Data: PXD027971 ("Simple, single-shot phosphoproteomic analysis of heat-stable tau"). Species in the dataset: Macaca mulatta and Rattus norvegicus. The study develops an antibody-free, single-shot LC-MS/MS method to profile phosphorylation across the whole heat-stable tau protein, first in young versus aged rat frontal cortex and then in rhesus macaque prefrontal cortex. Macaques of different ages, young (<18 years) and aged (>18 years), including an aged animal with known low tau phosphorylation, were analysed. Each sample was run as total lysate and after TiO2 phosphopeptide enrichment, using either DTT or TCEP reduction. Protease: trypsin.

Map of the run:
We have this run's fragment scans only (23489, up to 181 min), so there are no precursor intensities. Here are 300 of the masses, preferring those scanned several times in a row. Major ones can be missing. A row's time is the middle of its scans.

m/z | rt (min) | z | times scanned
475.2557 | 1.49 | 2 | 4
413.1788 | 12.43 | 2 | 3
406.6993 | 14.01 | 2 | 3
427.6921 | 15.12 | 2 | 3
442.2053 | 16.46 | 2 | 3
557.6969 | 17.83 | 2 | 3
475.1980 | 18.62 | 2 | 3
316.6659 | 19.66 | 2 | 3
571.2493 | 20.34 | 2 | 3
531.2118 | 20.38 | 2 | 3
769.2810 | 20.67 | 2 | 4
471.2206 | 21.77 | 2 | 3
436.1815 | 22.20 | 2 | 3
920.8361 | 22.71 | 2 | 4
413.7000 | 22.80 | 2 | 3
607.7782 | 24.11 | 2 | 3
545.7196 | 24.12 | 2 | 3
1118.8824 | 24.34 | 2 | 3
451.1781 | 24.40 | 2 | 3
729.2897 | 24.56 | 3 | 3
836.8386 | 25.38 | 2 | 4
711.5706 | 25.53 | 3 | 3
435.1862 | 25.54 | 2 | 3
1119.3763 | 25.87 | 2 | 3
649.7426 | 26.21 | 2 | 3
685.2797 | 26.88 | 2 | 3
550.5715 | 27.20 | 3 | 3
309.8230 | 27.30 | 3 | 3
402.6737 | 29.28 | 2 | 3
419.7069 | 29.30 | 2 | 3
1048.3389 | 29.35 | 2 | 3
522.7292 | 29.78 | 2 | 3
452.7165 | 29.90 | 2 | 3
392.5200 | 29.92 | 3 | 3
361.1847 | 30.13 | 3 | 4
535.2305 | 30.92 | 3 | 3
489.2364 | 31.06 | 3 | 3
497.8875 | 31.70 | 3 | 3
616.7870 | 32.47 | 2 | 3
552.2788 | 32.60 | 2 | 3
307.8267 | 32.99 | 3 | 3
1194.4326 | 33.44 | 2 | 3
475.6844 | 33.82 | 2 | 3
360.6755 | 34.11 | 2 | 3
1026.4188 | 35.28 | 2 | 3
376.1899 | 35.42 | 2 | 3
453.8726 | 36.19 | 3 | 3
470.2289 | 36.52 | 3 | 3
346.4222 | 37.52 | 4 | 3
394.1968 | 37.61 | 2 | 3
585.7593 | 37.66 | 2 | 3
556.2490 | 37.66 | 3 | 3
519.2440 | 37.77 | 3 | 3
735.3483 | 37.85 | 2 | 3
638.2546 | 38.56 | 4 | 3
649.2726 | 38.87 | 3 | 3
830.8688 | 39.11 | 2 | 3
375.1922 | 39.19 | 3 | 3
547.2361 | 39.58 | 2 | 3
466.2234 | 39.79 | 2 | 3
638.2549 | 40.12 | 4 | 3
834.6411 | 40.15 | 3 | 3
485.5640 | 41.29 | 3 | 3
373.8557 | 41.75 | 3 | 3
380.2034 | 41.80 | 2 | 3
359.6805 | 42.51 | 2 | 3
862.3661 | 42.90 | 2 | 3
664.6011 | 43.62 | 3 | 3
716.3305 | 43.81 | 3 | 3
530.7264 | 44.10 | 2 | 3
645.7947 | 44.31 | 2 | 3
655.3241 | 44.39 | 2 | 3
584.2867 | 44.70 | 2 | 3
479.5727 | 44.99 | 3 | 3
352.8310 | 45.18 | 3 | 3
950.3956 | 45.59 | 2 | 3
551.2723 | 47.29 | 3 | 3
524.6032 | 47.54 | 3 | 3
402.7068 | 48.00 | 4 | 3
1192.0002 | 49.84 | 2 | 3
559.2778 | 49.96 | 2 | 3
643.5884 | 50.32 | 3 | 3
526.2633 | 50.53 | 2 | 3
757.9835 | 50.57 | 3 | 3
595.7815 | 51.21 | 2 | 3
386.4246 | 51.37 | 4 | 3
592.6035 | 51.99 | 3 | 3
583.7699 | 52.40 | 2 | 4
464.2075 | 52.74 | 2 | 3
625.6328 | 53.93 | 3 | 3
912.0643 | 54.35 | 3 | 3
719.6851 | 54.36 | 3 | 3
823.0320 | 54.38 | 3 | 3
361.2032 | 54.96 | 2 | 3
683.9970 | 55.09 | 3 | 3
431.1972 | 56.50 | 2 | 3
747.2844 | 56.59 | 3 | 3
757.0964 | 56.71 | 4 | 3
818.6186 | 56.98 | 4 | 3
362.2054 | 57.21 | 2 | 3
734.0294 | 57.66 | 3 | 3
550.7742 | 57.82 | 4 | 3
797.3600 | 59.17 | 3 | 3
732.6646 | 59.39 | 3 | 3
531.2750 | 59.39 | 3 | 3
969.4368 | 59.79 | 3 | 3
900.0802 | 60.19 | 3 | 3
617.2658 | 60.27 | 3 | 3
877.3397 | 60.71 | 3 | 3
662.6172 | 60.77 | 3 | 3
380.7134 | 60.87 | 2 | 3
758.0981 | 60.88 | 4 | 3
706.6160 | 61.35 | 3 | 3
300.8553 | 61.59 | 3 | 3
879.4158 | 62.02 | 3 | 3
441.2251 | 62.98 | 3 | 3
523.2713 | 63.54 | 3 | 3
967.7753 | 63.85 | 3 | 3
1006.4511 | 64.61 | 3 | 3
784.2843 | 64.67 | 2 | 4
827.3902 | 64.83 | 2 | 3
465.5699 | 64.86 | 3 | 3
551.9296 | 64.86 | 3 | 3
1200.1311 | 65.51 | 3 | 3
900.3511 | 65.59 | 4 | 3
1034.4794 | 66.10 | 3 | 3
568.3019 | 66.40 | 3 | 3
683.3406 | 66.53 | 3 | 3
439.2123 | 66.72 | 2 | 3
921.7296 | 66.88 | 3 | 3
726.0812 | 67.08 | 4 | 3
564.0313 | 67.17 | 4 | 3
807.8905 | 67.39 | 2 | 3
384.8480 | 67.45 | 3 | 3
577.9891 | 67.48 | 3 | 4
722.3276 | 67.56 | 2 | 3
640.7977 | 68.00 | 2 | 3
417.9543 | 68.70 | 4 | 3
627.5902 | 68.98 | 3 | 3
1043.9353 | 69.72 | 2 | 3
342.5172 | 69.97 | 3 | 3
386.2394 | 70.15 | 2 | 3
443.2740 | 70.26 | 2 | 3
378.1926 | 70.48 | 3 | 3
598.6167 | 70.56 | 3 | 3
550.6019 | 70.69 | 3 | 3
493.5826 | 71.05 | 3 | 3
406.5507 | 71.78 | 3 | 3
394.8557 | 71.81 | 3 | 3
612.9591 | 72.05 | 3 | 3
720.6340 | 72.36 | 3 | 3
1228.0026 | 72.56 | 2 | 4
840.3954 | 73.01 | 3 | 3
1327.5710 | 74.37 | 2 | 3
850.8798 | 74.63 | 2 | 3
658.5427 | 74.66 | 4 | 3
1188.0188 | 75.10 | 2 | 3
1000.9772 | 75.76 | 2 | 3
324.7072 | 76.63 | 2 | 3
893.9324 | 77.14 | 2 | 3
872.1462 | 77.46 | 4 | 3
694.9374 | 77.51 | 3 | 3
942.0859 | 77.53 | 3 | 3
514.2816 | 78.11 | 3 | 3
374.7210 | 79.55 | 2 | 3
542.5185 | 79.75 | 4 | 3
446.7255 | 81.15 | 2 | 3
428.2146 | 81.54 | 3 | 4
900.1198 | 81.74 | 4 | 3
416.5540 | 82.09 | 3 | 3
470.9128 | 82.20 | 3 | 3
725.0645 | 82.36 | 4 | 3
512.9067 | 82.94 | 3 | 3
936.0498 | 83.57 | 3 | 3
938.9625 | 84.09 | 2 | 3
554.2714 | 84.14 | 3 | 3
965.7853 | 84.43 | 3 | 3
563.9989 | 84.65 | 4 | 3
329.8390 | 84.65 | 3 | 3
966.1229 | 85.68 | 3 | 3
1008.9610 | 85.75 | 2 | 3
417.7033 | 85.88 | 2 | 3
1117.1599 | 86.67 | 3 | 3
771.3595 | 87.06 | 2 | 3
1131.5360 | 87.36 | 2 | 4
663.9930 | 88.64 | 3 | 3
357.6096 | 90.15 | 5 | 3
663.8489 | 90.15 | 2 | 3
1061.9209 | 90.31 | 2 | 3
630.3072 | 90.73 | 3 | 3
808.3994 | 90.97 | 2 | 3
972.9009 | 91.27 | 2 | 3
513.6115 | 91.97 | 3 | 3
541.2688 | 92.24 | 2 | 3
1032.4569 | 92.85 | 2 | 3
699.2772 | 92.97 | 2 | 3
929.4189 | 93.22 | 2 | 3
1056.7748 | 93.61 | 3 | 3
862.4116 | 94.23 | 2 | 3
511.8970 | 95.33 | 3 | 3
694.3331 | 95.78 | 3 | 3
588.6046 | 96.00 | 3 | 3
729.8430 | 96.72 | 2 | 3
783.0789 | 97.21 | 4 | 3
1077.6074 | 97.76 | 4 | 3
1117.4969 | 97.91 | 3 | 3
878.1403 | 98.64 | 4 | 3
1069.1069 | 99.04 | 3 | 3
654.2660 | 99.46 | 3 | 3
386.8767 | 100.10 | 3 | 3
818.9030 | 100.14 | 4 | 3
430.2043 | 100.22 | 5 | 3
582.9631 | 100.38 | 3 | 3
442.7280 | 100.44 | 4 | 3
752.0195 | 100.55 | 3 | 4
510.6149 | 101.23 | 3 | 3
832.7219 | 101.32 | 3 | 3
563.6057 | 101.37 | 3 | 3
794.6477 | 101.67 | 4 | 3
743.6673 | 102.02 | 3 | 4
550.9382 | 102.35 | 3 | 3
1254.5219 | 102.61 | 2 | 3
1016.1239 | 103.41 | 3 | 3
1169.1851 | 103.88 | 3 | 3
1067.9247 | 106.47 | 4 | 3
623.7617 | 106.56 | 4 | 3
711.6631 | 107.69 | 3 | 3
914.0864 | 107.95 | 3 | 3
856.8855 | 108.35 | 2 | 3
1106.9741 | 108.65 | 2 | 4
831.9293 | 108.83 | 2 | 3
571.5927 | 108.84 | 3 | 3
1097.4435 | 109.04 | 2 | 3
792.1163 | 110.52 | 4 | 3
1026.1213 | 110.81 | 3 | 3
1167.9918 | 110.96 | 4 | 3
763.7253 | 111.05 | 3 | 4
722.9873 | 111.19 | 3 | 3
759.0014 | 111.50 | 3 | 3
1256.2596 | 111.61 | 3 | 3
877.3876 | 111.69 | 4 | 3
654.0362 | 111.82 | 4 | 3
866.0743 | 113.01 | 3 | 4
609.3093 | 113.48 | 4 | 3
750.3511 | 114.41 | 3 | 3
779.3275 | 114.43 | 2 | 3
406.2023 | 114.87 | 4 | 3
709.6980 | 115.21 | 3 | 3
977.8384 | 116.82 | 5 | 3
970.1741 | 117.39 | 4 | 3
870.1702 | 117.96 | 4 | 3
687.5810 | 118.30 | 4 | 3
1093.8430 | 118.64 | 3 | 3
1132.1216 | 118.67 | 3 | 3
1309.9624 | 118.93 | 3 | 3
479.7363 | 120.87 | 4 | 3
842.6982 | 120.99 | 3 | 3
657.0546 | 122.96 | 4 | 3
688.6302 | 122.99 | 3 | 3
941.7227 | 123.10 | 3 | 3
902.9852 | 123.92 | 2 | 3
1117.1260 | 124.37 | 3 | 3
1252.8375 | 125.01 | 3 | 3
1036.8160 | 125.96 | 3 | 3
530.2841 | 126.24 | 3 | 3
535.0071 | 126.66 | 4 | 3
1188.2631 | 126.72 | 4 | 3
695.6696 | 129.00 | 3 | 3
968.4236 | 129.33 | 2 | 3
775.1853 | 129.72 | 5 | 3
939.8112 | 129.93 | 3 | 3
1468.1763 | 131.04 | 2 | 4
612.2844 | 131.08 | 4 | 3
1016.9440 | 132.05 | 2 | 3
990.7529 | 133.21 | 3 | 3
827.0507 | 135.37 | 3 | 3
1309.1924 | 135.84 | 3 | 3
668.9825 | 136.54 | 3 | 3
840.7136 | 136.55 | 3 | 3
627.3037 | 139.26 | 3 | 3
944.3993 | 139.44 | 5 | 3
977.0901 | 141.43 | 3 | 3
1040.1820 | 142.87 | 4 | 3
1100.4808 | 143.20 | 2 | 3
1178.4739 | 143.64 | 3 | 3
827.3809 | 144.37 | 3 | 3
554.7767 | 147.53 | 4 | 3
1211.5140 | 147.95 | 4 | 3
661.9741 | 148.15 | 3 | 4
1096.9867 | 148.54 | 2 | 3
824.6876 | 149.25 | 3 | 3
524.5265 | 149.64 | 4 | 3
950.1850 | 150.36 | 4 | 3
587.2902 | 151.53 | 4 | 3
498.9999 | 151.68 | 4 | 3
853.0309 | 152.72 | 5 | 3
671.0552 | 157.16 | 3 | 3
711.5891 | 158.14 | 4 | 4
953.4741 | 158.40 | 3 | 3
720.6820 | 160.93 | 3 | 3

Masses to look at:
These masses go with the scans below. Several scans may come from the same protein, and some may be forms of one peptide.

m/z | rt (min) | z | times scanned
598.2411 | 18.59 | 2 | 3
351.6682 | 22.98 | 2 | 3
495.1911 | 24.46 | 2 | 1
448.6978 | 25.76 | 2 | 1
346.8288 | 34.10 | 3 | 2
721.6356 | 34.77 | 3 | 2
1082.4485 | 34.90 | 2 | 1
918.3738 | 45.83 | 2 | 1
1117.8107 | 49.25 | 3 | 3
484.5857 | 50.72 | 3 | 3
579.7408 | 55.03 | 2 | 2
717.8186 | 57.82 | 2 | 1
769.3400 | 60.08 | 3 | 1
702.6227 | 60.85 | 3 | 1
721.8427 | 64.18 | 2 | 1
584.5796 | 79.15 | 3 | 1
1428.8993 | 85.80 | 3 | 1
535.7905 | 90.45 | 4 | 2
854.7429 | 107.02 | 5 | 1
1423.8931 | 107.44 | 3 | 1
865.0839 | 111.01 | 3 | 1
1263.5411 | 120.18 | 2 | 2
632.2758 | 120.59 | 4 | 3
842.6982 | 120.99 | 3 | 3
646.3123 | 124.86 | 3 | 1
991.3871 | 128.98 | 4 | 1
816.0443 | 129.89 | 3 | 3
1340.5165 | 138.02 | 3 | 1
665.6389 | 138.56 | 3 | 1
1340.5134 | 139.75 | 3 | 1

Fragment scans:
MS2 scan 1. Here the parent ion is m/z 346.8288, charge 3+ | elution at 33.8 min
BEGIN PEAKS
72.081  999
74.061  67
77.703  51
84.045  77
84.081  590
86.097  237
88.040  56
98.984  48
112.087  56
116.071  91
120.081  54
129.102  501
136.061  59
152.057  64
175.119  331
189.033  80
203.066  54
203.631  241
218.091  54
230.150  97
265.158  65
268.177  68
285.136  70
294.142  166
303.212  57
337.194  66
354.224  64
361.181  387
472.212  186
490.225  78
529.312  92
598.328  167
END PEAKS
Annotation:
175.12 y1
361.18 y3
490.23 y4
294.14 y5^2
472.21 y4-H2O
285.14 y5-H2O^2
268.18 b2-NH3
354.22 b3-H3PO4
218.09 b3-NH3^2
84.05 immonium E-H2O
84.08 immonium K-NH3
112.09 immonium R-NH3
Interpretation: KRS[Phospho]PEGER (99%)
Source protein: Metal transporter (CNNM1, A0A5F7Z9S3)

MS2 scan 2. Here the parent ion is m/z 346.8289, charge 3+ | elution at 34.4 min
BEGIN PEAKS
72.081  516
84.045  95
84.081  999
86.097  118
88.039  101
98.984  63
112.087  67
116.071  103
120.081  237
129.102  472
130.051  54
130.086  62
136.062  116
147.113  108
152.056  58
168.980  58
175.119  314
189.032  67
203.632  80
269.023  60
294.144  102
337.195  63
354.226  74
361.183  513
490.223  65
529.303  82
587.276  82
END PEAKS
Same precursor as scan 1. Recurring here: scan 1's y1, y3, y4 and y5^2.
Annotation:
175.12 y1
361.18 y3
490.22 y4
587.28 y5
294.14 y5^2
354.23 b3-H3PO4
84.05 immonium E-H2O
84.08 immonium K-NH3
112.09 immonium R-NH3
Interpretation: KRS[Phospho]PEGER (99%)
Source protein: Metal transporter (CNNM1, A0A5F7Z9S3)

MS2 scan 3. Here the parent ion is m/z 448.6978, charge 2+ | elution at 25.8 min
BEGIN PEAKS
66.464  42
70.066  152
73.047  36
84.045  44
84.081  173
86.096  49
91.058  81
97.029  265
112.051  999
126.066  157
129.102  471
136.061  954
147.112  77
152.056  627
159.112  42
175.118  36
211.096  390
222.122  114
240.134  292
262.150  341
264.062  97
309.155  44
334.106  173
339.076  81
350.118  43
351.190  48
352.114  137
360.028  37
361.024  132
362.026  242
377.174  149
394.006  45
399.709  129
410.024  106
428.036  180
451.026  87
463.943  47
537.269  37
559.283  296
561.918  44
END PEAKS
Annotation:
175.12 y1
262.15 y2
377.17 y3
240.13 b2
559.28 y5-H3PO4
222.12 b2-H2O
309.16 b3-H3PO4
537.27 b5-H3PO4
84.05 a1
399.71 p-H3PO4^2
84.08 immonium K-NH3
86.10 immonium L/I
Interpretation: [Gln->pyro-Glu]-QKS[Phospho]IDSR (99%)
Source protein: SH3 and multiple ankyrin repeat domains 2 (EGK_05888, G7NBN5)

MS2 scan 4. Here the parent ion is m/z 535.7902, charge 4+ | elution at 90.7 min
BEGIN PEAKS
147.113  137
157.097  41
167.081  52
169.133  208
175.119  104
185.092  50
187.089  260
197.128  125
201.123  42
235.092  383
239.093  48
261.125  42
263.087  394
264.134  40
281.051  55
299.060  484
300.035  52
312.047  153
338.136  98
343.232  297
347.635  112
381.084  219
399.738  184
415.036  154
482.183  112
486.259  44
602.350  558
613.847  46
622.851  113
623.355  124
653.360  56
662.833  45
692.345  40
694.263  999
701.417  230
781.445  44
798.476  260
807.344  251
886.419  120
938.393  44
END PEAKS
Annotation:
147.11 y1
343.23 y3
602.35 y6
701.42 y7
798.48 y8
399.74 y8^2
157.10 b3^2
653.36 b7
622.85 b13-H3PO4^2
662.83 b13-H2O^2
623.36 b13-H3PO4^2+i
Interpretation: KSPSGPVKS[Phospho]PPLSPVGTTPVK (65%); else KSPSGPVKSPPLS[Phospho]PVGTTPVK (15%)
Source protein: Ashwin (C13H2orf49, F6V435), if the peptide is right

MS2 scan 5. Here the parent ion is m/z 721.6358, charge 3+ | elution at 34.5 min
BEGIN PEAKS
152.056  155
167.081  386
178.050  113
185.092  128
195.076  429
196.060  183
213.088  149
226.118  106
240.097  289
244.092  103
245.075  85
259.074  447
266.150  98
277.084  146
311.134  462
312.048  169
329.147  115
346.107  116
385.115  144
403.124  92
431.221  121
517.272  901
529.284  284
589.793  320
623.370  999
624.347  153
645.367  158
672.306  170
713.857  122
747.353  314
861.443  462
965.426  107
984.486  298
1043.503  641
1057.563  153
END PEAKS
Annotation:
517.27 y5
645.37 y6
861.44 y8
431.22 y8^2
1057.56 y10
529.28 y10^2
277.08 b2
213.09 b2-CH4SO
259.07 b2-H2O
346.11 b3-H2O
403.12 b4-H2O
Interpretation: EM[Oxidation]SGSNETSS[Phospho]PVSEKPSASR (45%); else EM[Oxidation]SGSNETS[Phospho]SPVSEKPSASR (15%); else EM[Oxidation]SGS[Phospho]NETSSPVSEKPSASR (10%); else EM[Oxidation]S[Phospho]GSNETSSPVSEKPSASR (10%)
Source protein: SRC kinase signaling inhibitor 1 (SRCIN1, F7AKD9), if the peptide is right

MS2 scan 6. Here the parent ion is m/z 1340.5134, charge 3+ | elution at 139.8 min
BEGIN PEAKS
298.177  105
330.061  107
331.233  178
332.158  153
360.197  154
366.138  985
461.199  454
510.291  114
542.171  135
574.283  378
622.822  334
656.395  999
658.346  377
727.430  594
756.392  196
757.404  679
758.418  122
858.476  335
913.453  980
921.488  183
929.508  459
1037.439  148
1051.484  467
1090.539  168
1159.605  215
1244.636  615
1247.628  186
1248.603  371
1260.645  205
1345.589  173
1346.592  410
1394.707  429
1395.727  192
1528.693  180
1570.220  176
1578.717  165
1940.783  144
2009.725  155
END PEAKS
Annotation:
331.23 y3
656.40 y6
727.43 y7
858.48 y8
929.51 y9
1159.61 y11
1260.65 y12
510.29 internal PDILA
Interpretation: IDEPS[Phospho]T[Phospho]PYHSMM[Oxidation]GDDEDAC[Carbamidomethyl]SDTETTEAMAPDILAK (10%); else IDEPS[Phospho]T[Phospho]PYHSM[Oxidation]MGDDEDAC[Carbamidomethyl]SDTETTEAMAPDILAK (10%); else IDEPST[Phospho]PYHS[Phospho]M[Oxidation]MGDDEDAC[Carbamidomethyl]SDTETTEAMAPDILAK (5%); else IDEPST[Phospho]PYHSM[Oxidation]MGDDEDAC[Carbamidomethyl]S[Phospho]DTETTEAMAPDILAK (5%)
Source protein: Protein phosphatase 1 regulatory inhibitor subunit 2 (PPP1R2, F6T1H7), if the peptide is right

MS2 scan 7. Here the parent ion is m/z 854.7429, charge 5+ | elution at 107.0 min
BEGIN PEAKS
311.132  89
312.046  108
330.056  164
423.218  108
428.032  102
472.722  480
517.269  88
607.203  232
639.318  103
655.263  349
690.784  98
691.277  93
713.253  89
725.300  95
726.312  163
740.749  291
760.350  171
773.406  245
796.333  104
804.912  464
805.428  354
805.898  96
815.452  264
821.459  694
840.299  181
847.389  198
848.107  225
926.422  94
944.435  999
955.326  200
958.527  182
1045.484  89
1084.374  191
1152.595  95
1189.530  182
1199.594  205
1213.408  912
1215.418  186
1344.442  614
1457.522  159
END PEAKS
Annotation:
517.27 y4
760.35 y6
847.39 y7
944.44 y8
472.72 y8^2
1045.48 y9
1189.53 y11
840.30 b7
955.33 b8
1084.37 b9
1213.41 b10
607.20 b10^2
1344.44 b11
1457.52 b12
926.42 y8-H2O
Interpretation: DLHDDDEDEEMLETADGESMNTEESNQGSTPSDQQQNK selected as M+1 (70%); else DLHDDDEDEEMLETADGESMNTEESN[Deamidated]QGSTPSDQQQNK (10%); else DLHDDDEDEEMLETADGESMN[Deamidated]TEESNQGSTPSDQQQNK (5%)
Source protein: Protein phosphatase 1 regulatory inhibitor subunit 2 (PPP1R2, F6T1H7)

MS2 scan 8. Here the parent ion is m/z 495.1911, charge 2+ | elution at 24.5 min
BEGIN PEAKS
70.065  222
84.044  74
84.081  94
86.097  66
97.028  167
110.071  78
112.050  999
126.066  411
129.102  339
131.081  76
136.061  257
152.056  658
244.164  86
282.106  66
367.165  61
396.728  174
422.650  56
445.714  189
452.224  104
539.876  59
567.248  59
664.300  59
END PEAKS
Annotation:
452.22 y3
567.25 y4
664.30 y5
367.17 y6-H3PO4^2
131.08 a2
70.07 immonium P
Interpretation: SAS[Phospho]PDYNR (80%); else S[Phospho]ASPDYNR (5%)
Source protein: E3 ubiquitin-protein ligase TRIP12 (Trip12, F1LP64, Rattus norvegicus)

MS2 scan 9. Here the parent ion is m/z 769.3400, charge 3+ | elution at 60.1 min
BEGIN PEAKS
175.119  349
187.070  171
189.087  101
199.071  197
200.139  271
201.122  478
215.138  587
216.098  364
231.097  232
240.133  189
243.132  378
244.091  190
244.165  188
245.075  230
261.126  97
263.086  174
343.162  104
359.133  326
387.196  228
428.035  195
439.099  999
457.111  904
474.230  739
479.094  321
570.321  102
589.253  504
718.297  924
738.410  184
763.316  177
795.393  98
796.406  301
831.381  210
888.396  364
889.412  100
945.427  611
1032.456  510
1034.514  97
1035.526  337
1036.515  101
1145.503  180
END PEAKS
Annotation:
175.12 y1
387.20 y3
474.23 y4
589.25 y5
718.30 y6
831.38 y7
888.40 y8
945.43 y9
1032.46 y10
343.16 b3
1145.50 b11
201.12 a2
189.09 internal TS
215.14 internal IE-CO
216.10 internal SQ
243.13 internal IE
244.09 internal QD
245.08 internal DE
Interpretation: DLNKGATSQDDESGGIEDSPDR (99%)
Source protein: Erythrocyte membrane protein band 4.1 like 1 (EPB41L1, F6UAX5)

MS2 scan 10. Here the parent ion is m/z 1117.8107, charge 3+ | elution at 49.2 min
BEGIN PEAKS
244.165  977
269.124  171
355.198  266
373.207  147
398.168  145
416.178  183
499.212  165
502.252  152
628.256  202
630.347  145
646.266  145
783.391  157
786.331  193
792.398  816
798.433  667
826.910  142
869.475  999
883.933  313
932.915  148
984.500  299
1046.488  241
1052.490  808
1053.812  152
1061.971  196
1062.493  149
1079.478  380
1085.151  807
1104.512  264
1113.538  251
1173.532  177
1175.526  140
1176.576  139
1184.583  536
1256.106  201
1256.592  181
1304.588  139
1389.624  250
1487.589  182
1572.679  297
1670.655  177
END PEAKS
Annotation: none made
Interpretation: not identified

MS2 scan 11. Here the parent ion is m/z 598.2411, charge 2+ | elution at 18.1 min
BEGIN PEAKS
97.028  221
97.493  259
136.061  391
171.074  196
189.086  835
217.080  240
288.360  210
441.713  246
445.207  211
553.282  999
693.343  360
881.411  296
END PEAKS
Annotation:
553.28 y5
217.08 b2
693.34 y7-H3PO4
881.41 y9-H3PO4
189.09 a2
Interpretation: SESTGT[Phospho]PGHSR (90%)
Source protein: Oxidation resistance protein 1 (EGK_19198, A0A8J8Y6V7)

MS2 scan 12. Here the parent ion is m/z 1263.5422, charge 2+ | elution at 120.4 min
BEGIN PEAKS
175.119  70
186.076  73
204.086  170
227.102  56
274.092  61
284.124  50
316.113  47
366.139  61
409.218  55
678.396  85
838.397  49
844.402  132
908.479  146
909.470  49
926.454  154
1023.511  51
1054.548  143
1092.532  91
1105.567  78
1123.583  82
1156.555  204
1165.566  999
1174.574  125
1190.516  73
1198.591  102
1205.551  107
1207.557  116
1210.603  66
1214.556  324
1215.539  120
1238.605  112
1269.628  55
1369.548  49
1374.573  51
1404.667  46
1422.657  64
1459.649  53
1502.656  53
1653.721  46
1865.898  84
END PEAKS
Annotation:
175.12 y1
409.22 y3
678.40 y6
908.48 y8
1023.51 y9
1190.52 y10
926.45 b8
1054.55 b9
1092.53 y10-H3PO4
1207.56 y11-H3PO4
1374.57 y12-H3PO4
1502.66 y13-H3PO4
1123.58 b10-H3PO4
1238.61 b11-H3PO4
1214.56 p-H3PO4^2
Interpretation: SLPELDRDKS[Phospho]DS[Phospho]DTEGLVFSR (90%)
Source protein: Erythrocyte membrane protein band 4.1 like 1 (EPB41L1, F6UAX5)

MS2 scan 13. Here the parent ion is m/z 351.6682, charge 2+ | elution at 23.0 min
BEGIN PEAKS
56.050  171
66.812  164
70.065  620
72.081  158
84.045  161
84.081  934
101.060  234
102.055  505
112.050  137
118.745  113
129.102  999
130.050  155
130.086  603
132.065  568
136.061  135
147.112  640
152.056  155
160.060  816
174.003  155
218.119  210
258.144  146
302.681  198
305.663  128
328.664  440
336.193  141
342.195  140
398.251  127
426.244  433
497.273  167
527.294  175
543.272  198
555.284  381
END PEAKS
Annotation:
555.28 y6-H2O
102.06 a1
70.07 immonium P
84.05 immonium E-H2O
Interpretation: EESPAGI (45%)
Source protein: RCG31010 (rCG_31010, A6ISQ2, Rattus norvegicus), if the peptide is right

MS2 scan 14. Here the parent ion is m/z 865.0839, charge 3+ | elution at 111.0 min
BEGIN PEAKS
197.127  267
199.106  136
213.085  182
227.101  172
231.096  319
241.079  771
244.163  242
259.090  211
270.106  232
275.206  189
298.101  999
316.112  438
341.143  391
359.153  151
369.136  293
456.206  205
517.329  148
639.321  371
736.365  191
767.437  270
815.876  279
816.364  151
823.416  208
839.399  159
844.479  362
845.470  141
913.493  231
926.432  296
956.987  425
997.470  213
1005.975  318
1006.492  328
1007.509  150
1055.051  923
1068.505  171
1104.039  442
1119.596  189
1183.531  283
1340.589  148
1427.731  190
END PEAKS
Annotation:
275.21 y2
517.33 y4
844.48 y7
1340.59 y11
1005.98 y18^2
1104.04 y20^2
259.09 b2
316.11 b3
1068.51 b11
913.49 y8-H3PO4
1427.73 y13-H3PO4
956.99 y18-H3PO4^2
997.47 y18-NH3^2
1055.05 y20-H3PO4^2
241.08 b2-H2O
298.10 b3-H2O
369.14 b4-H2O
231.10 a2
197.13 internal PV
199.11 internal PT
359.15 internal VSGD
456.21 internal PVSGD
Interpretation: EEGAPVSGDLLGKAEES[Phospho]PTEELKK (90%)
Source protein: Erythrocyte membrane protein band 4.1 like 1 (EPB41L1, F6UAX5)

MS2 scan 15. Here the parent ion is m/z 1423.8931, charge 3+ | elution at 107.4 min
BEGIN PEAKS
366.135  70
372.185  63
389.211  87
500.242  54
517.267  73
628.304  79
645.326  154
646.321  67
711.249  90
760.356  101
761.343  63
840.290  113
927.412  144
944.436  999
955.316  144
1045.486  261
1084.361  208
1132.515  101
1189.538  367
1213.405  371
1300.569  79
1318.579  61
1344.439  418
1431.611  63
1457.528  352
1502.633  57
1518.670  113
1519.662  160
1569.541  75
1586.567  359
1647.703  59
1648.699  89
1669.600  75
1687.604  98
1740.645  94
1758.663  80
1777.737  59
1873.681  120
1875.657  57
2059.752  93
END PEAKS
Annotation:
389.21 y3
517.27 y4
645.33 y5
760.36 y6
944.44 y8
1045.49 y9
1132.52 y10
1189.54 y11
1318.58 y12
1519.66 y14
1648.70 y15
1777.74 y16
711.25 b6
840.29 b7
955.32 b8
1084.36 b9
1213.41 b10
1344.44 b11
1457.53 b12
1586.57 b13
1687.60 b14
1758.66 b15
1873.68 b16
2059.75 b18
372.19 y3-NH3
500.24 y4-NH3
628.30 y5-NH3
927.41 y8-NH3
1300.57 y12-H2O
1502.63 y14-NH3
1669.60 b14-H2O
1740.65 b15-H2O
Interpretation: DLHDDDEDEEMLETADGESMNTEESNQ[Deamidated]GSTPSDQQQNK (65%); else DLHDDDEDEEMLETADGESMNTEESN[Deamidated]QGSTPSDQQQNK (20%); else DLHDDDEDEEMLETADGESMNTEESNQGSTPSDQQQNK selected as M+1 (15%)
Source protein: Protein phosphatase 1 regulatory inhibitor subunit 2 (PPP1R2, F6T1H7)

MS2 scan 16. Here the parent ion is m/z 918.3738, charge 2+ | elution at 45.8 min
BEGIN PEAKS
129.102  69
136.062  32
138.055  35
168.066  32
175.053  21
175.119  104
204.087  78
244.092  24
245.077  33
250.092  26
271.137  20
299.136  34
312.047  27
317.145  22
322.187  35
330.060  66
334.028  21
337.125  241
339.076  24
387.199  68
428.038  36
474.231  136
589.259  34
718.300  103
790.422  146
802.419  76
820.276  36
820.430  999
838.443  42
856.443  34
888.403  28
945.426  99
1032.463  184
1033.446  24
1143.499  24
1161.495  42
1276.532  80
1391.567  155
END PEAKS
Against scan 9, the neutral mass is about 470.27 Da lighter. Shared peaks include that scan's y1, y3, y4, y5, y6, y8, y9 and y10.
Annotation:
175.12 y1
387.20 y3
474.23 y4
589.26 y5
718.30 y6
888.40 y8
945.43 y9
1032.46 y10
1161.50 y11
1276.53 y12
1391.57 y13
317.15 b4
1143.50 y11-H2O
299.14 b4-H2O
Interpretation: GATSQDDESGGIEDSPDR (90%)
Source protein: Erythrocyte membrane protein band 4.1 like 1 (EPB41L1, F6UAX5)

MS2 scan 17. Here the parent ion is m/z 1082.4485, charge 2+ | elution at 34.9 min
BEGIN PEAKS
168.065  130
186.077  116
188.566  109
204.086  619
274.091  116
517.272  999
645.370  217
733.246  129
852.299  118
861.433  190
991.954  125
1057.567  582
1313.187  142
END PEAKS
Annotation:
517.27 y5
645.37 y6
861.43 y8
1057.57 y10
852.30 b8
733.25 b7-H2O
Interpretation: EM[Oxidation]SGSNETSS[Phospho]PVSEKPSASR selected as M+1 (65%); else EM[Oxidation]SGSNETS[Phospho]SPVSEKPSASR selected as M+1 (10%); else EM[Oxidation]S[Phospho]GSNETSSPVSEKPSASR selected as M+1 (5%); else EM[Oxidation]SGS[Phospho]NETSSPVSEKPSASR selected as M+1 (5%)
Source protein: SRC kinase signaling inhibitor 1 (SRCIN1, F7AKD9)

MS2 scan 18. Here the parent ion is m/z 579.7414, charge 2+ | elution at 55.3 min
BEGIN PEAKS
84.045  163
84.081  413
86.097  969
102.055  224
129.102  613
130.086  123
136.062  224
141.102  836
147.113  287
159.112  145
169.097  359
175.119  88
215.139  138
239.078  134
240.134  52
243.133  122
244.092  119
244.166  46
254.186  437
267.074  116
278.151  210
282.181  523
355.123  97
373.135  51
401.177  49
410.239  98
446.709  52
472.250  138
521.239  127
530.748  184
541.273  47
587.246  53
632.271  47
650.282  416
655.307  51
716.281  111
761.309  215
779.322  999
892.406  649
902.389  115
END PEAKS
Annotation:
147.11 y1
278.15 y2
521.24 y4
650.28 y5
779.32 y6
892.41 y7
446.71 y7^2
267.07 b2
129.10 y1-H2O
130.09 y1-NH3
632.27 y5-H2O
761.31 y6-H2O
169.10 b2-H3PO4
282.18 b3-H3PO4
239.08 a2
530.75 p-H3PO4^2
215.14 internal IE-CO
243.13 internal IE
244.09 internal EN
355.12 internal EEN-H2O
373.14 internal EEN
84.05 immonium E-H2O
84.08 immonium K-NH3
86.10 immonium L/I
102.06 immonium E
Interpretation: S[Phospho]VIEENEMK (99%)
Source protein: Amino acid transporter (EGK_16431, A0A8J8YC68)

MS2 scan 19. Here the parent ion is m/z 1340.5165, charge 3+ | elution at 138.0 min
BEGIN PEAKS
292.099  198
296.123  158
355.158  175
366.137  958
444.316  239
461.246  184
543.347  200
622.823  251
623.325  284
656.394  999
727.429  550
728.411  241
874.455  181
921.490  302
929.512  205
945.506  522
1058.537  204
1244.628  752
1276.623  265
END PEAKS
Annotation: none made
Interpretation: none found

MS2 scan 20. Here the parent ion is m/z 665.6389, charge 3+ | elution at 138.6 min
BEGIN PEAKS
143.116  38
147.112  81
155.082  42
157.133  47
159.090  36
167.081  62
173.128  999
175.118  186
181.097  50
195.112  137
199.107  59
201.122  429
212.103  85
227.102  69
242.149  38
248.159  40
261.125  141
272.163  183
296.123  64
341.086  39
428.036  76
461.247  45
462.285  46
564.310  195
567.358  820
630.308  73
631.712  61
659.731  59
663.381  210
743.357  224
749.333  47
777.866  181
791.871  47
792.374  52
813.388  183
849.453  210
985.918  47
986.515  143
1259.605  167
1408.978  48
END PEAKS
Annotation:
175.12 y1
564.31 y4
663.38 y5
849.45 y6
986.52 y7
1259.61 y10
630.31 y10^2
743.36 y12^2
201.12 b2
777.87 y13-H3PO4^2
813.39 y14-H3PO4^2
173.13 a2
199.11 internal PE-CO
227.10 internal PE
159.09 immonium W
Interpretation: SLAAS[Phospho]PEGSEHWVFIER (99%)
Source protein: Erythrocyte membrane protein band 4.1 like 1 (EPB41L1, F6UAX5)

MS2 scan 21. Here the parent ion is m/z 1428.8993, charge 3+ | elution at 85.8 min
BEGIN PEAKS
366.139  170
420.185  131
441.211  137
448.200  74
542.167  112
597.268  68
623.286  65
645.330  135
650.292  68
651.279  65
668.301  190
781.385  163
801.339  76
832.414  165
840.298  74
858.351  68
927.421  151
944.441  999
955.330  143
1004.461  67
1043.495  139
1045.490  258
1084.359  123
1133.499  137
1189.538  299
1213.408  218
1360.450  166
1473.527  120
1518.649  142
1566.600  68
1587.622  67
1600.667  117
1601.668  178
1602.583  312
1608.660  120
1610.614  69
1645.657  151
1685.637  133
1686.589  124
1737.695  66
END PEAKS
Annotation:
645.33 y5
944.44 y8
1045.49 y9
1189.54 y11
1518.65 y14
840.30 b7
955.33 b8
1084.36 b9
1213.41 b10
1360.45 b11
1473.53 b12
1602.58 b13
927.42 y8-NH3
650.29 y12-H2O^2
Interpretation: DLHDDDEDEEM[Oxidation]LETADGESMNTEESNQGSTPSDQQQNK (90%)
Source protein: Protein phosphatase 1 regulatory inhibitor subunit 2 (PPP1R2, F6T1H7)

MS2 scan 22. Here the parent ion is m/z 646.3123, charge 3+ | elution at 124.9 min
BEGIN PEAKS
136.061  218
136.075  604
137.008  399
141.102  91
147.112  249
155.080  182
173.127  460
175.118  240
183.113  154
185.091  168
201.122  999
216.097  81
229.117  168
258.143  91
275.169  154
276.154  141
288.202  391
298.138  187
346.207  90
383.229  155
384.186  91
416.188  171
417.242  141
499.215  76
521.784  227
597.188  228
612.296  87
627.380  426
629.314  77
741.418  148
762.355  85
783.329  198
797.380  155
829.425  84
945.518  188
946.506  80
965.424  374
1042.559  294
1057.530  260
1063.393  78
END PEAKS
Annotation:
147.11 y1
275.17 y3
346.21 y4
417.24 y5
627.38 y7
741.42 y8
945.52 y10
1042.56 y11
521.78 y11^2
216.10 b2
597.19 b5
258.14 y3-NH3
384.19 b4-H3PO4
499.22 b5-H3PO4
612.30 b6-H3PO4
797.38 b8-H3PO4
416.19 internal PGFN
Interpretation: SQS[Phospho]VDINAPGFNPLAAAGK (75%); else S[Phospho]QSVDINAPGFNPLAAAGK (25%)
Source protein: Oxidation resistance protein 1 (EGK_19198, A0A8J8Y6V7)

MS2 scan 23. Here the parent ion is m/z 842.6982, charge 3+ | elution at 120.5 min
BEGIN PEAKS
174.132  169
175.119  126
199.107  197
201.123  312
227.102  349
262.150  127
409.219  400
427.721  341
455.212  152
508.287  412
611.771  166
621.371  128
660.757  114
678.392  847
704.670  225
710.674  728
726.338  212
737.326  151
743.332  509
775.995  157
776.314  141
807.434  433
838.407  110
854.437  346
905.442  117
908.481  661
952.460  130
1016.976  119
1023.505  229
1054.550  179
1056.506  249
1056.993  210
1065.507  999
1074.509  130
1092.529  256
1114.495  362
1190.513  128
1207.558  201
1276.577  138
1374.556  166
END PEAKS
The same neutral mass as scan 12, in a different charge state and at about the same time. Recurring here: scan 12's b9, y1, y3, y6, y8, y9 and y10.
Annotation:
175.12 y1
262.15 y2
409.22 y3
508.29 y4
621.37 y5
678.39 y6
807.43 y7
908.48 y8
1023.51 y9
1190.51 y10
776.00 y19^3
201.12 b2
1054.55 b9
1092.53 y10-H3PO4
1207.56 y11-H3PO4
1374.56 y12-H3PO4
1114.50 y19-H3PO4^2
199.11 internal PE-CO
227.10 internal PE
455.21 internal PELD
726.34 internal PELDRD
Interpretation: SLPELDRDKS[Phospho]DS[Phospho]DTEGLVFSR (99%)
Source protein: Erythrocyte membrane protein band 4.1 like 1 (EPB41L1, F6UAX5)

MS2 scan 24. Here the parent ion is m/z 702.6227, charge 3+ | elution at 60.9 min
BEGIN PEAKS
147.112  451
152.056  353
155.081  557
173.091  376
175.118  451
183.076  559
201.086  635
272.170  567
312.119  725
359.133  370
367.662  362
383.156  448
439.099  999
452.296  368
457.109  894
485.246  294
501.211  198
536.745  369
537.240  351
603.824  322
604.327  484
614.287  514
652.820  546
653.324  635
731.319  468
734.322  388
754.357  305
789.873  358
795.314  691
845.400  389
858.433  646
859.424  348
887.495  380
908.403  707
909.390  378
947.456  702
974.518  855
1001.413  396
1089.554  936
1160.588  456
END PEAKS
Annotation:
147.11 y1
537.24 y4
795.31 y6
908.40 y7
485.25 b4
614.29 b5
731.32 y6-CH4SO
1001.41 b9-H3PO4
501.21 b9-H3PO4^2
Interpretation: NRDVEM[Oxidation]GNS[Phospho]VIEENEM[Oxidation]K (90%)
Source protein: Amino acid transporter (EGK_16431, A0A8J8YC68)

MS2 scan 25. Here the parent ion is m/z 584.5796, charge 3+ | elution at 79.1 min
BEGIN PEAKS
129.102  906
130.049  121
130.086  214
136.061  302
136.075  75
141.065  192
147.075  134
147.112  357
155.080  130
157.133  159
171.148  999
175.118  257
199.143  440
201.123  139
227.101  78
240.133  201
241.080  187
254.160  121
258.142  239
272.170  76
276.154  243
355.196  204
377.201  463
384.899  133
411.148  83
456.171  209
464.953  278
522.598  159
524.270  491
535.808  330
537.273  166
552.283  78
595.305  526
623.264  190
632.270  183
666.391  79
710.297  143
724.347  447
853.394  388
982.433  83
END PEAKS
Annotation:
147.11 y1
276.15 y2
377.20 y3
524.27 y4
595.31 y5
724.35 y6
853.39 y7
982.43 y8
199.14 b2
129.10 y1-H2O
130.09 y1-NH3
258.14 y2-H2O
355.20 b4-H3PO4
171.15 a2
Interpretation: VVSS[Phospho]TSEEEEAFTEK (35%); else VVS[Phospho]STSEEEEAFTEK (30%); else VVSSTS[Phospho]EEEEAFTEK (20%); else VVSST[Phospho]SEEEEAFTEK (10%)
Source protein: Oxidation resistance protein 1 (EGK_19198, A0A8J8Y6V7)

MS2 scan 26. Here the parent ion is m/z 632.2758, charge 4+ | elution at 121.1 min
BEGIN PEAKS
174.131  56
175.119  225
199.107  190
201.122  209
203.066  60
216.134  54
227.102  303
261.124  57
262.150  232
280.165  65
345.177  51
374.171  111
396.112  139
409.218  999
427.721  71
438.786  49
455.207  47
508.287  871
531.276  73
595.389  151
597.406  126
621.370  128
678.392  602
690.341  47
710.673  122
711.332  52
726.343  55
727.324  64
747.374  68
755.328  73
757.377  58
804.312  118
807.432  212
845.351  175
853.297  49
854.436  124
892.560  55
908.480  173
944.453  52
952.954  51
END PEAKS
The same neutral mass as scan 23, in a different charge state. Shared peaks include that scan's y1, y2, y3, y4, y5, y6, y7 and y8.
Annotation:
175.12 y1
262.15 y2
409.22 y3
508.29 y4
621.37 y5
678.39 y6
807.43 y7
908.48 y8
201.12 b2
280.17 b3-H2O
199.11 internal PE-CO
227.10 internal PE
726.34 internal PELDRD
Interpretation: SLPELDRDKS[Phospho]DS[Phospho]DTEGLVFSR (60%); else S[Phospho]LPELDRDKS[Phospho]DSDTEGLVFSR (15%); else S[Phospho]LPELDRDKSDS[Phospho]DTEGLVFSR (15%)
Source protein: Erythrocyte membrane protein band 4.1 like 1 (EPB41L1, F6UAX5)

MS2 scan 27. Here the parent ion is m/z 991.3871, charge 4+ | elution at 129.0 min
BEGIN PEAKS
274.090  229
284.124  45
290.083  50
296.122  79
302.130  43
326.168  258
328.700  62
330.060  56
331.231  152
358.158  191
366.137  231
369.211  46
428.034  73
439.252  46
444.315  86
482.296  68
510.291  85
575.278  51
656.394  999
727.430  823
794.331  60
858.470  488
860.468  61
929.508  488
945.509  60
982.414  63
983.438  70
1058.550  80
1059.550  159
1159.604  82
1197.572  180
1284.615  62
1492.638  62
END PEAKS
Annotation:
331.23 y3
444.32 y4
656.39 y6
328.70 y6^2
727.43 y7
858.47 y8
929.51 y9
1058.55 y10
1159.60 y11
358.16 b3
284.12 internal APD
302.13 internal TEA
326.17 internal PDI
439.25 internal PDIL
510.29 internal PDILA
1059.55 y10+i
Interpretation: IDEPST[Phospho]PYHS[Phospho]M[Oxidation]MGDDEGAC[Carbamidomethyl]SDTETTEAMAPDILAK selected as M+1 (10%); else IDEPST[Phospho]PYHSM[Oxidation]MGDDEGAC[Carbamidomethyl]S[Phospho]DTETTEAMAPDILAK selected as M+1 (10%); else IDEPS[Phospho]T[Phospho]PYHSM[Oxidation]MGDDEGAC[Carbamidomethyl]SDTETTEAMAPDILAK selected as M+1 (10%); else IDEPS[Phospho]T[Phospho]PYHSMM[Oxidation]GDDEGAC[Carbamidomethyl]SDTETTEAMAPDILAK selected as M+1 (5%)
Source protein: a variant or close relative of Protein phosphatase 1 regulatory inhibitor subunit 2 (PPP1R2, F6T1H7), if the peptide is right

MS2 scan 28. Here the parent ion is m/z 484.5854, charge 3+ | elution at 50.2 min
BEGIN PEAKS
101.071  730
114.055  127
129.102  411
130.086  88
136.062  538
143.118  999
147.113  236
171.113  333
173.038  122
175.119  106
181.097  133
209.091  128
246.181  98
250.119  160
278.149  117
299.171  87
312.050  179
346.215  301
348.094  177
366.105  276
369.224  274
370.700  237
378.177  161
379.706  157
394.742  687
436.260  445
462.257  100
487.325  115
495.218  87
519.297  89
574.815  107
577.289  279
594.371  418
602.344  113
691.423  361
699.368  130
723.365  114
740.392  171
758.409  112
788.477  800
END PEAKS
Annotation:
175.12 y1
369.22 y3
594.37 y5
691.42 y6
346.22 y6^2
788.48 y7
394.74 y7^2
577.29 y10^2
171.11 b2
299.17 b3
436.26 y8-H3PO4^2
143.12 a2
348.09 internal PST[Phospho]-H2O
366.11 internal PST[Phospho]
101.07 immonium Q
Interpretation: GLQPST[Phospho]PPPKPPR (95%); else GLQPS[Phospho]TPPPKPPR (5%)
Source protein: Rab11 family-interacting protein 5 (RAB11FIP5, F7AFF0)

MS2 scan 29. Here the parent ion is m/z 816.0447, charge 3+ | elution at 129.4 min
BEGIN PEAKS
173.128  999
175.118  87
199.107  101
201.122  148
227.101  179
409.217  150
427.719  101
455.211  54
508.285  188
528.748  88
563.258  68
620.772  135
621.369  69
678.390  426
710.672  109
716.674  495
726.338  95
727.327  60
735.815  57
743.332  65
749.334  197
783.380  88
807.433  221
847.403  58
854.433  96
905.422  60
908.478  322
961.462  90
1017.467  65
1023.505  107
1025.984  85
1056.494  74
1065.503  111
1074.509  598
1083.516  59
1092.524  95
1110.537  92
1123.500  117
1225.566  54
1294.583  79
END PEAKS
Compared with scan 12, the neutral mass is about 79.96 Da lighter. The peaks in common include scan 12's y1, y3, y6, y8 and y9. Shifted by that mass: scan 12's y10 to 1110.54.
Annotation:
175.12 y1
409.22 y3
508.29 y4
621.37 y5
678.39 y6
807.43 y7
908.48 y8
1023.51 y9
1110.54 y10
1225.57 y11
1123.50 y19^2
749.33 y19^3
201.12 b2
1092.52 y10-H2O
1294.58 y12-H3PO4
847.40 y15-H3PO4^2
961.46 y17-H3PO4^2
1025.98 y18-H3PO4^2
1074.51 y19-H3PO4^2
173.13 a2
783.38 p-H3PO4^3
199.11 internal PE-CO
227.10 internal PE
455.21 internal PELD
726.34 internal PELDRD
Interpretation: SLPELDRDKS[Phospho]DSDTEGLVFSR (90%); else SLPELDRDKSDS[Phospho]DTEGLVFSR (10%)
Source protein: Erythrocyte membrane protein band 4.1 like 1 (EPB41L1, F6UAX5)

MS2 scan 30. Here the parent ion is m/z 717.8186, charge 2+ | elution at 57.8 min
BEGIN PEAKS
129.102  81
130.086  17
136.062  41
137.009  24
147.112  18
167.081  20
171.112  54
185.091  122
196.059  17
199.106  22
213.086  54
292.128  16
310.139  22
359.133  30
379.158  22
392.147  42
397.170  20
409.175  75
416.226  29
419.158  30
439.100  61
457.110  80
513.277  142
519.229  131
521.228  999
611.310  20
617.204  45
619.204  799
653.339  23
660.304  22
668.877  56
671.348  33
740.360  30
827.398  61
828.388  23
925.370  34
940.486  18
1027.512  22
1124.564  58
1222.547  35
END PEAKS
Annotation:
416.23 y4
513.28 y5
671.35 y7
925.37 y9
1222.55 y12
660.30 y13^2
213.09 b2
310.14 b3
397.17 b4
653.34 y7-H2O
740.36 y8-H3PO4
827.40 y9-H3PO4
940.49 y10-H3PO4
1027.51 y11-H3PO4
1124.56 y12-H3PO4
611.31 y13-H3PO4^2
292.13 b3-H2O
379.16 b4-H2O
185.09 a2
Interpretation: DPPSLSS[Phospho]ASPPGSR (50%); else DPPSLS[Phospho]SASPPGSR (30%); else DPPSLSSAS[Phospho]PPGSR (15%)
Source protein: Rab11 family-interacting protein 5 (RAB11FIP5, F7AFF0)

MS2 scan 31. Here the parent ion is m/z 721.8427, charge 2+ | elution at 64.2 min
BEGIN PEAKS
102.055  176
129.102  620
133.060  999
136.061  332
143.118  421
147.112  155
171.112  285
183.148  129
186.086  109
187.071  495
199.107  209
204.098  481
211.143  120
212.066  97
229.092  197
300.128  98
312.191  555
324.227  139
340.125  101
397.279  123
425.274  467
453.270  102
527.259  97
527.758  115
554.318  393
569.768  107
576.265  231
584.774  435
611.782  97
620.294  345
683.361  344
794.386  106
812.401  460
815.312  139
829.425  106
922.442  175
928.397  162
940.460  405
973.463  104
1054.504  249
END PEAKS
Annotation:
133.06 y1
204.10 y2
199.11 b2
312.19 b3
425.27 b4
554.32 b5
683.36 b6
812.40 b7
940.46 b8
1054.50 b9
186.09 y2-H2O
187.07 y2-NH3
794.39 b7-H2O
922.44 b8-H2O
171.11 a2
397.28 a4
183.15 internal PI-CO
211.14 internal PI
229.09 internal NN
300.13 internal NNA
324.23 internal PII
453.27 internal PIIE
102.06 immonium E
Interpretation: TPIIEEEQNNAAN (99%)
Source protein: Oxidation resistance protein 1 (EGK_19198, A0A8J8Y6V7)

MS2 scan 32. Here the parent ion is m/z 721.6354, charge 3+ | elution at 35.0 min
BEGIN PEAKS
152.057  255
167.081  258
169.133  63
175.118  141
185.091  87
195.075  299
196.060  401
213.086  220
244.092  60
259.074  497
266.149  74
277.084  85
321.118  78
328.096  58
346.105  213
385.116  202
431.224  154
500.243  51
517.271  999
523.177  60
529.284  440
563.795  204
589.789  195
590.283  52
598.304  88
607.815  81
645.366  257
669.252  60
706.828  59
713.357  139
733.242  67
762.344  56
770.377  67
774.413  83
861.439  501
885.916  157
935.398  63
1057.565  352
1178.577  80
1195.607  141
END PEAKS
Annotation:
175.12 y1
517.27 y5
645.37 y6
774.41 y7
861.44 y8
431.22 y8^2
1057.57 y10
529.28 y10^2
706.83 y13^2
277.08 b2
500.24 y5-NH3
563.80 y11-H3PO4^2
762.34 y14-H2O^2
935.40 y18-NH3^2
213.09 b2-CH4SO
259.07 b2-H2O
346.11 b3-H2O
733.24 b7-H2O
167.08 internal PS-H2O
185.09 internal PS
244.09 internal NE
Interpretation: EM[Oxidation]SGSNETSS[Phospho]PVSEKPSASR (85%)
Source protein: SRC kinase signaling inhibitor 1 (SRCIN1, F7AKD9)

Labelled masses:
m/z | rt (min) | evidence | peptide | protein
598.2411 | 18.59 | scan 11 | SESTGT[Phospho]PGHSR | Oxidation resistance protein 1 (A0A8J8Y6V7)
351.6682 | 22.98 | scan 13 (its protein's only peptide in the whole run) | EESPAGI (only a guess) | RCG31010 (A6ISQ2), if the peptide is right (rests on one peptide)
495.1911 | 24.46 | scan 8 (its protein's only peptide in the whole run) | SAS[Phospho]PDYNR (site uncertain) | Trip12 (rests on one peptide)
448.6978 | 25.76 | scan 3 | [Gln->pyro-Glu]-QKS[Phospho]IDSR | SH3 and multiple ankyrin repeat domains 2 (G7NBN5)
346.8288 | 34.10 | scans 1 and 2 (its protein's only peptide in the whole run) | KRS[Phospho]PEGER | CNNM1 (rests on one peptide)
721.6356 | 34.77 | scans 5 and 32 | EM[Oxidation]SGSNETSS[Phospho]PVSEKPSASR | SRCIN1
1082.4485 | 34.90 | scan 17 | EM[Oxidation]SGSNETSS[Phospho]PVSEKPSASR selected as M+1 (site uncertain) | SRCIN1
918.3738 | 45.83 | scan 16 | GATSQDDESGGIEDSPDR | EPB41L1
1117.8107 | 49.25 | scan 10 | not assigned | -
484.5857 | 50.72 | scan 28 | GLQPST[Phospho]PPPKPPR (site uncertain) | RAB11FIP5
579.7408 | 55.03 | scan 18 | S[Phospho]VIEENEMK | Amino acid transporter (A0A8J8YC68)
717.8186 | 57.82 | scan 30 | DPPSLSS[Phospho]ASPPGSR (site uncertain) | RAB11FIP5
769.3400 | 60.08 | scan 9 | DLNKGATSQDDESGGIEDSPDR | EPB41L1
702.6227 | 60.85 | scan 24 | NRDVEM[Oxidation]GNS[Phospho]VIEENEM[Oxidation]K | Amino acid transporter (A0A8J8YC68)
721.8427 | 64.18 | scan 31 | TPIIEEEQNNAAN | Oxidation resistance protein 1 (A0A8J8Y6V7)
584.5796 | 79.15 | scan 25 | VVSS[Phospho]TSEEEEAFTEK (site uncertain) | Oxidation resistance protein 1 (A0A8J8Y6V7)
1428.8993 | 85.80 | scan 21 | DLHDDDEDEEM[Oxidation]LETADGESMNTEESNQGSTPSDQQQNK | PPP1R2
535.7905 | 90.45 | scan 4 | KSPSGPVKS[Phospho]PPLSPVGTTPVK (uncertain) | C13H2orf49, if the peptide is right
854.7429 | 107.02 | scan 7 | DLHDDDEDEEMLETADGESMNTEESNQGSTPSDQQQNK selected as M+1 (uncertain) | PPP1R2
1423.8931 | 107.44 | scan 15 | DLHDDDEDEEMLETADGESMNTEESNQ[Deamidated]GSTPSDQQQNK (modification uncertain) | PPP1R2
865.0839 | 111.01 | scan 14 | EEGAPVSGDLLGKAEES[Phospho]PTEELKK | EPB41L1
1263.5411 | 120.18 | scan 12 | SLPELDRDKS[Phospho]DS[Phospho]DTEGLVFSR | EPB41L1
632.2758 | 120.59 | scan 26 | SLPELDRDKS[Phospho]DS[Phospho]DTEGLVFSR (site uncertain) | EPB41L1
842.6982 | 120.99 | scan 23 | SLPELDRDKS[Phospho]DS[Phospho]DTEGLVFSR | EPB41L1
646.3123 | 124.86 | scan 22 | SQS[Phospho]VDINAPGFNPLAAAGK (site uncertain) | Oxidation resistance protein 1 (A0A8J8Y6V7)
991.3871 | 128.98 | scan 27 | IDEPST[Phospho]PYHS[Phospho]M[Oxidation]MGDDEGAC[Carbamidomethyl]SDTETTEAMAPDILAK selected as M+1 (only a guess) | a variant or close relative of PPP1R2, if the peptide is right
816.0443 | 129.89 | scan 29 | SLPELDRDKS[Phospho]DSDTEGLVFSR (site uncertain) | EPB41L1
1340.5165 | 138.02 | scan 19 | not assigned | -
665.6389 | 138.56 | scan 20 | SLAAS[Phospho]PEGSEHWVFIER | EPB41L1
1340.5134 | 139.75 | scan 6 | IDEPS[Phospho]T[Phospho]PYHSMM[Oxidation]GDDEDAC[Carbamidomethyl]SDTETTEAMAPDILAK (only a guess) | PPP1R2, if the peptide is right

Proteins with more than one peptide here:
- Scans 9, 12, 14, 16, 20, 23, 26 and 29: 5 peptides of Erythrocyte membrane protein band 4.1 like 1 (EPB41L1, F6UAX5). These scans cover residues 585-601, 910-933 and 1354-1396 of its 1595 residues.
- Scans 11, 22, 25 and 31: 4 peptides of Oxidation resistance protein 1 (EGK_19198, A0A8J8Y6V7). These scans cover residues 13-31, 44-56, 198-212 and 385-395 of its 846 residues.
- Scans 18 and 24: 2 peptides of Amino acid transporter (EGK_16431, A0A8J8YC68). These scans cover residues 504-520 of its 542 residues.
- Scans 28 and 30: 2 peptides of Rab11 family-interacting protein 5 (RAB11FIP5, F7AFF0). These scans cover residues 782-794 and 960-973 of its 1211 residues.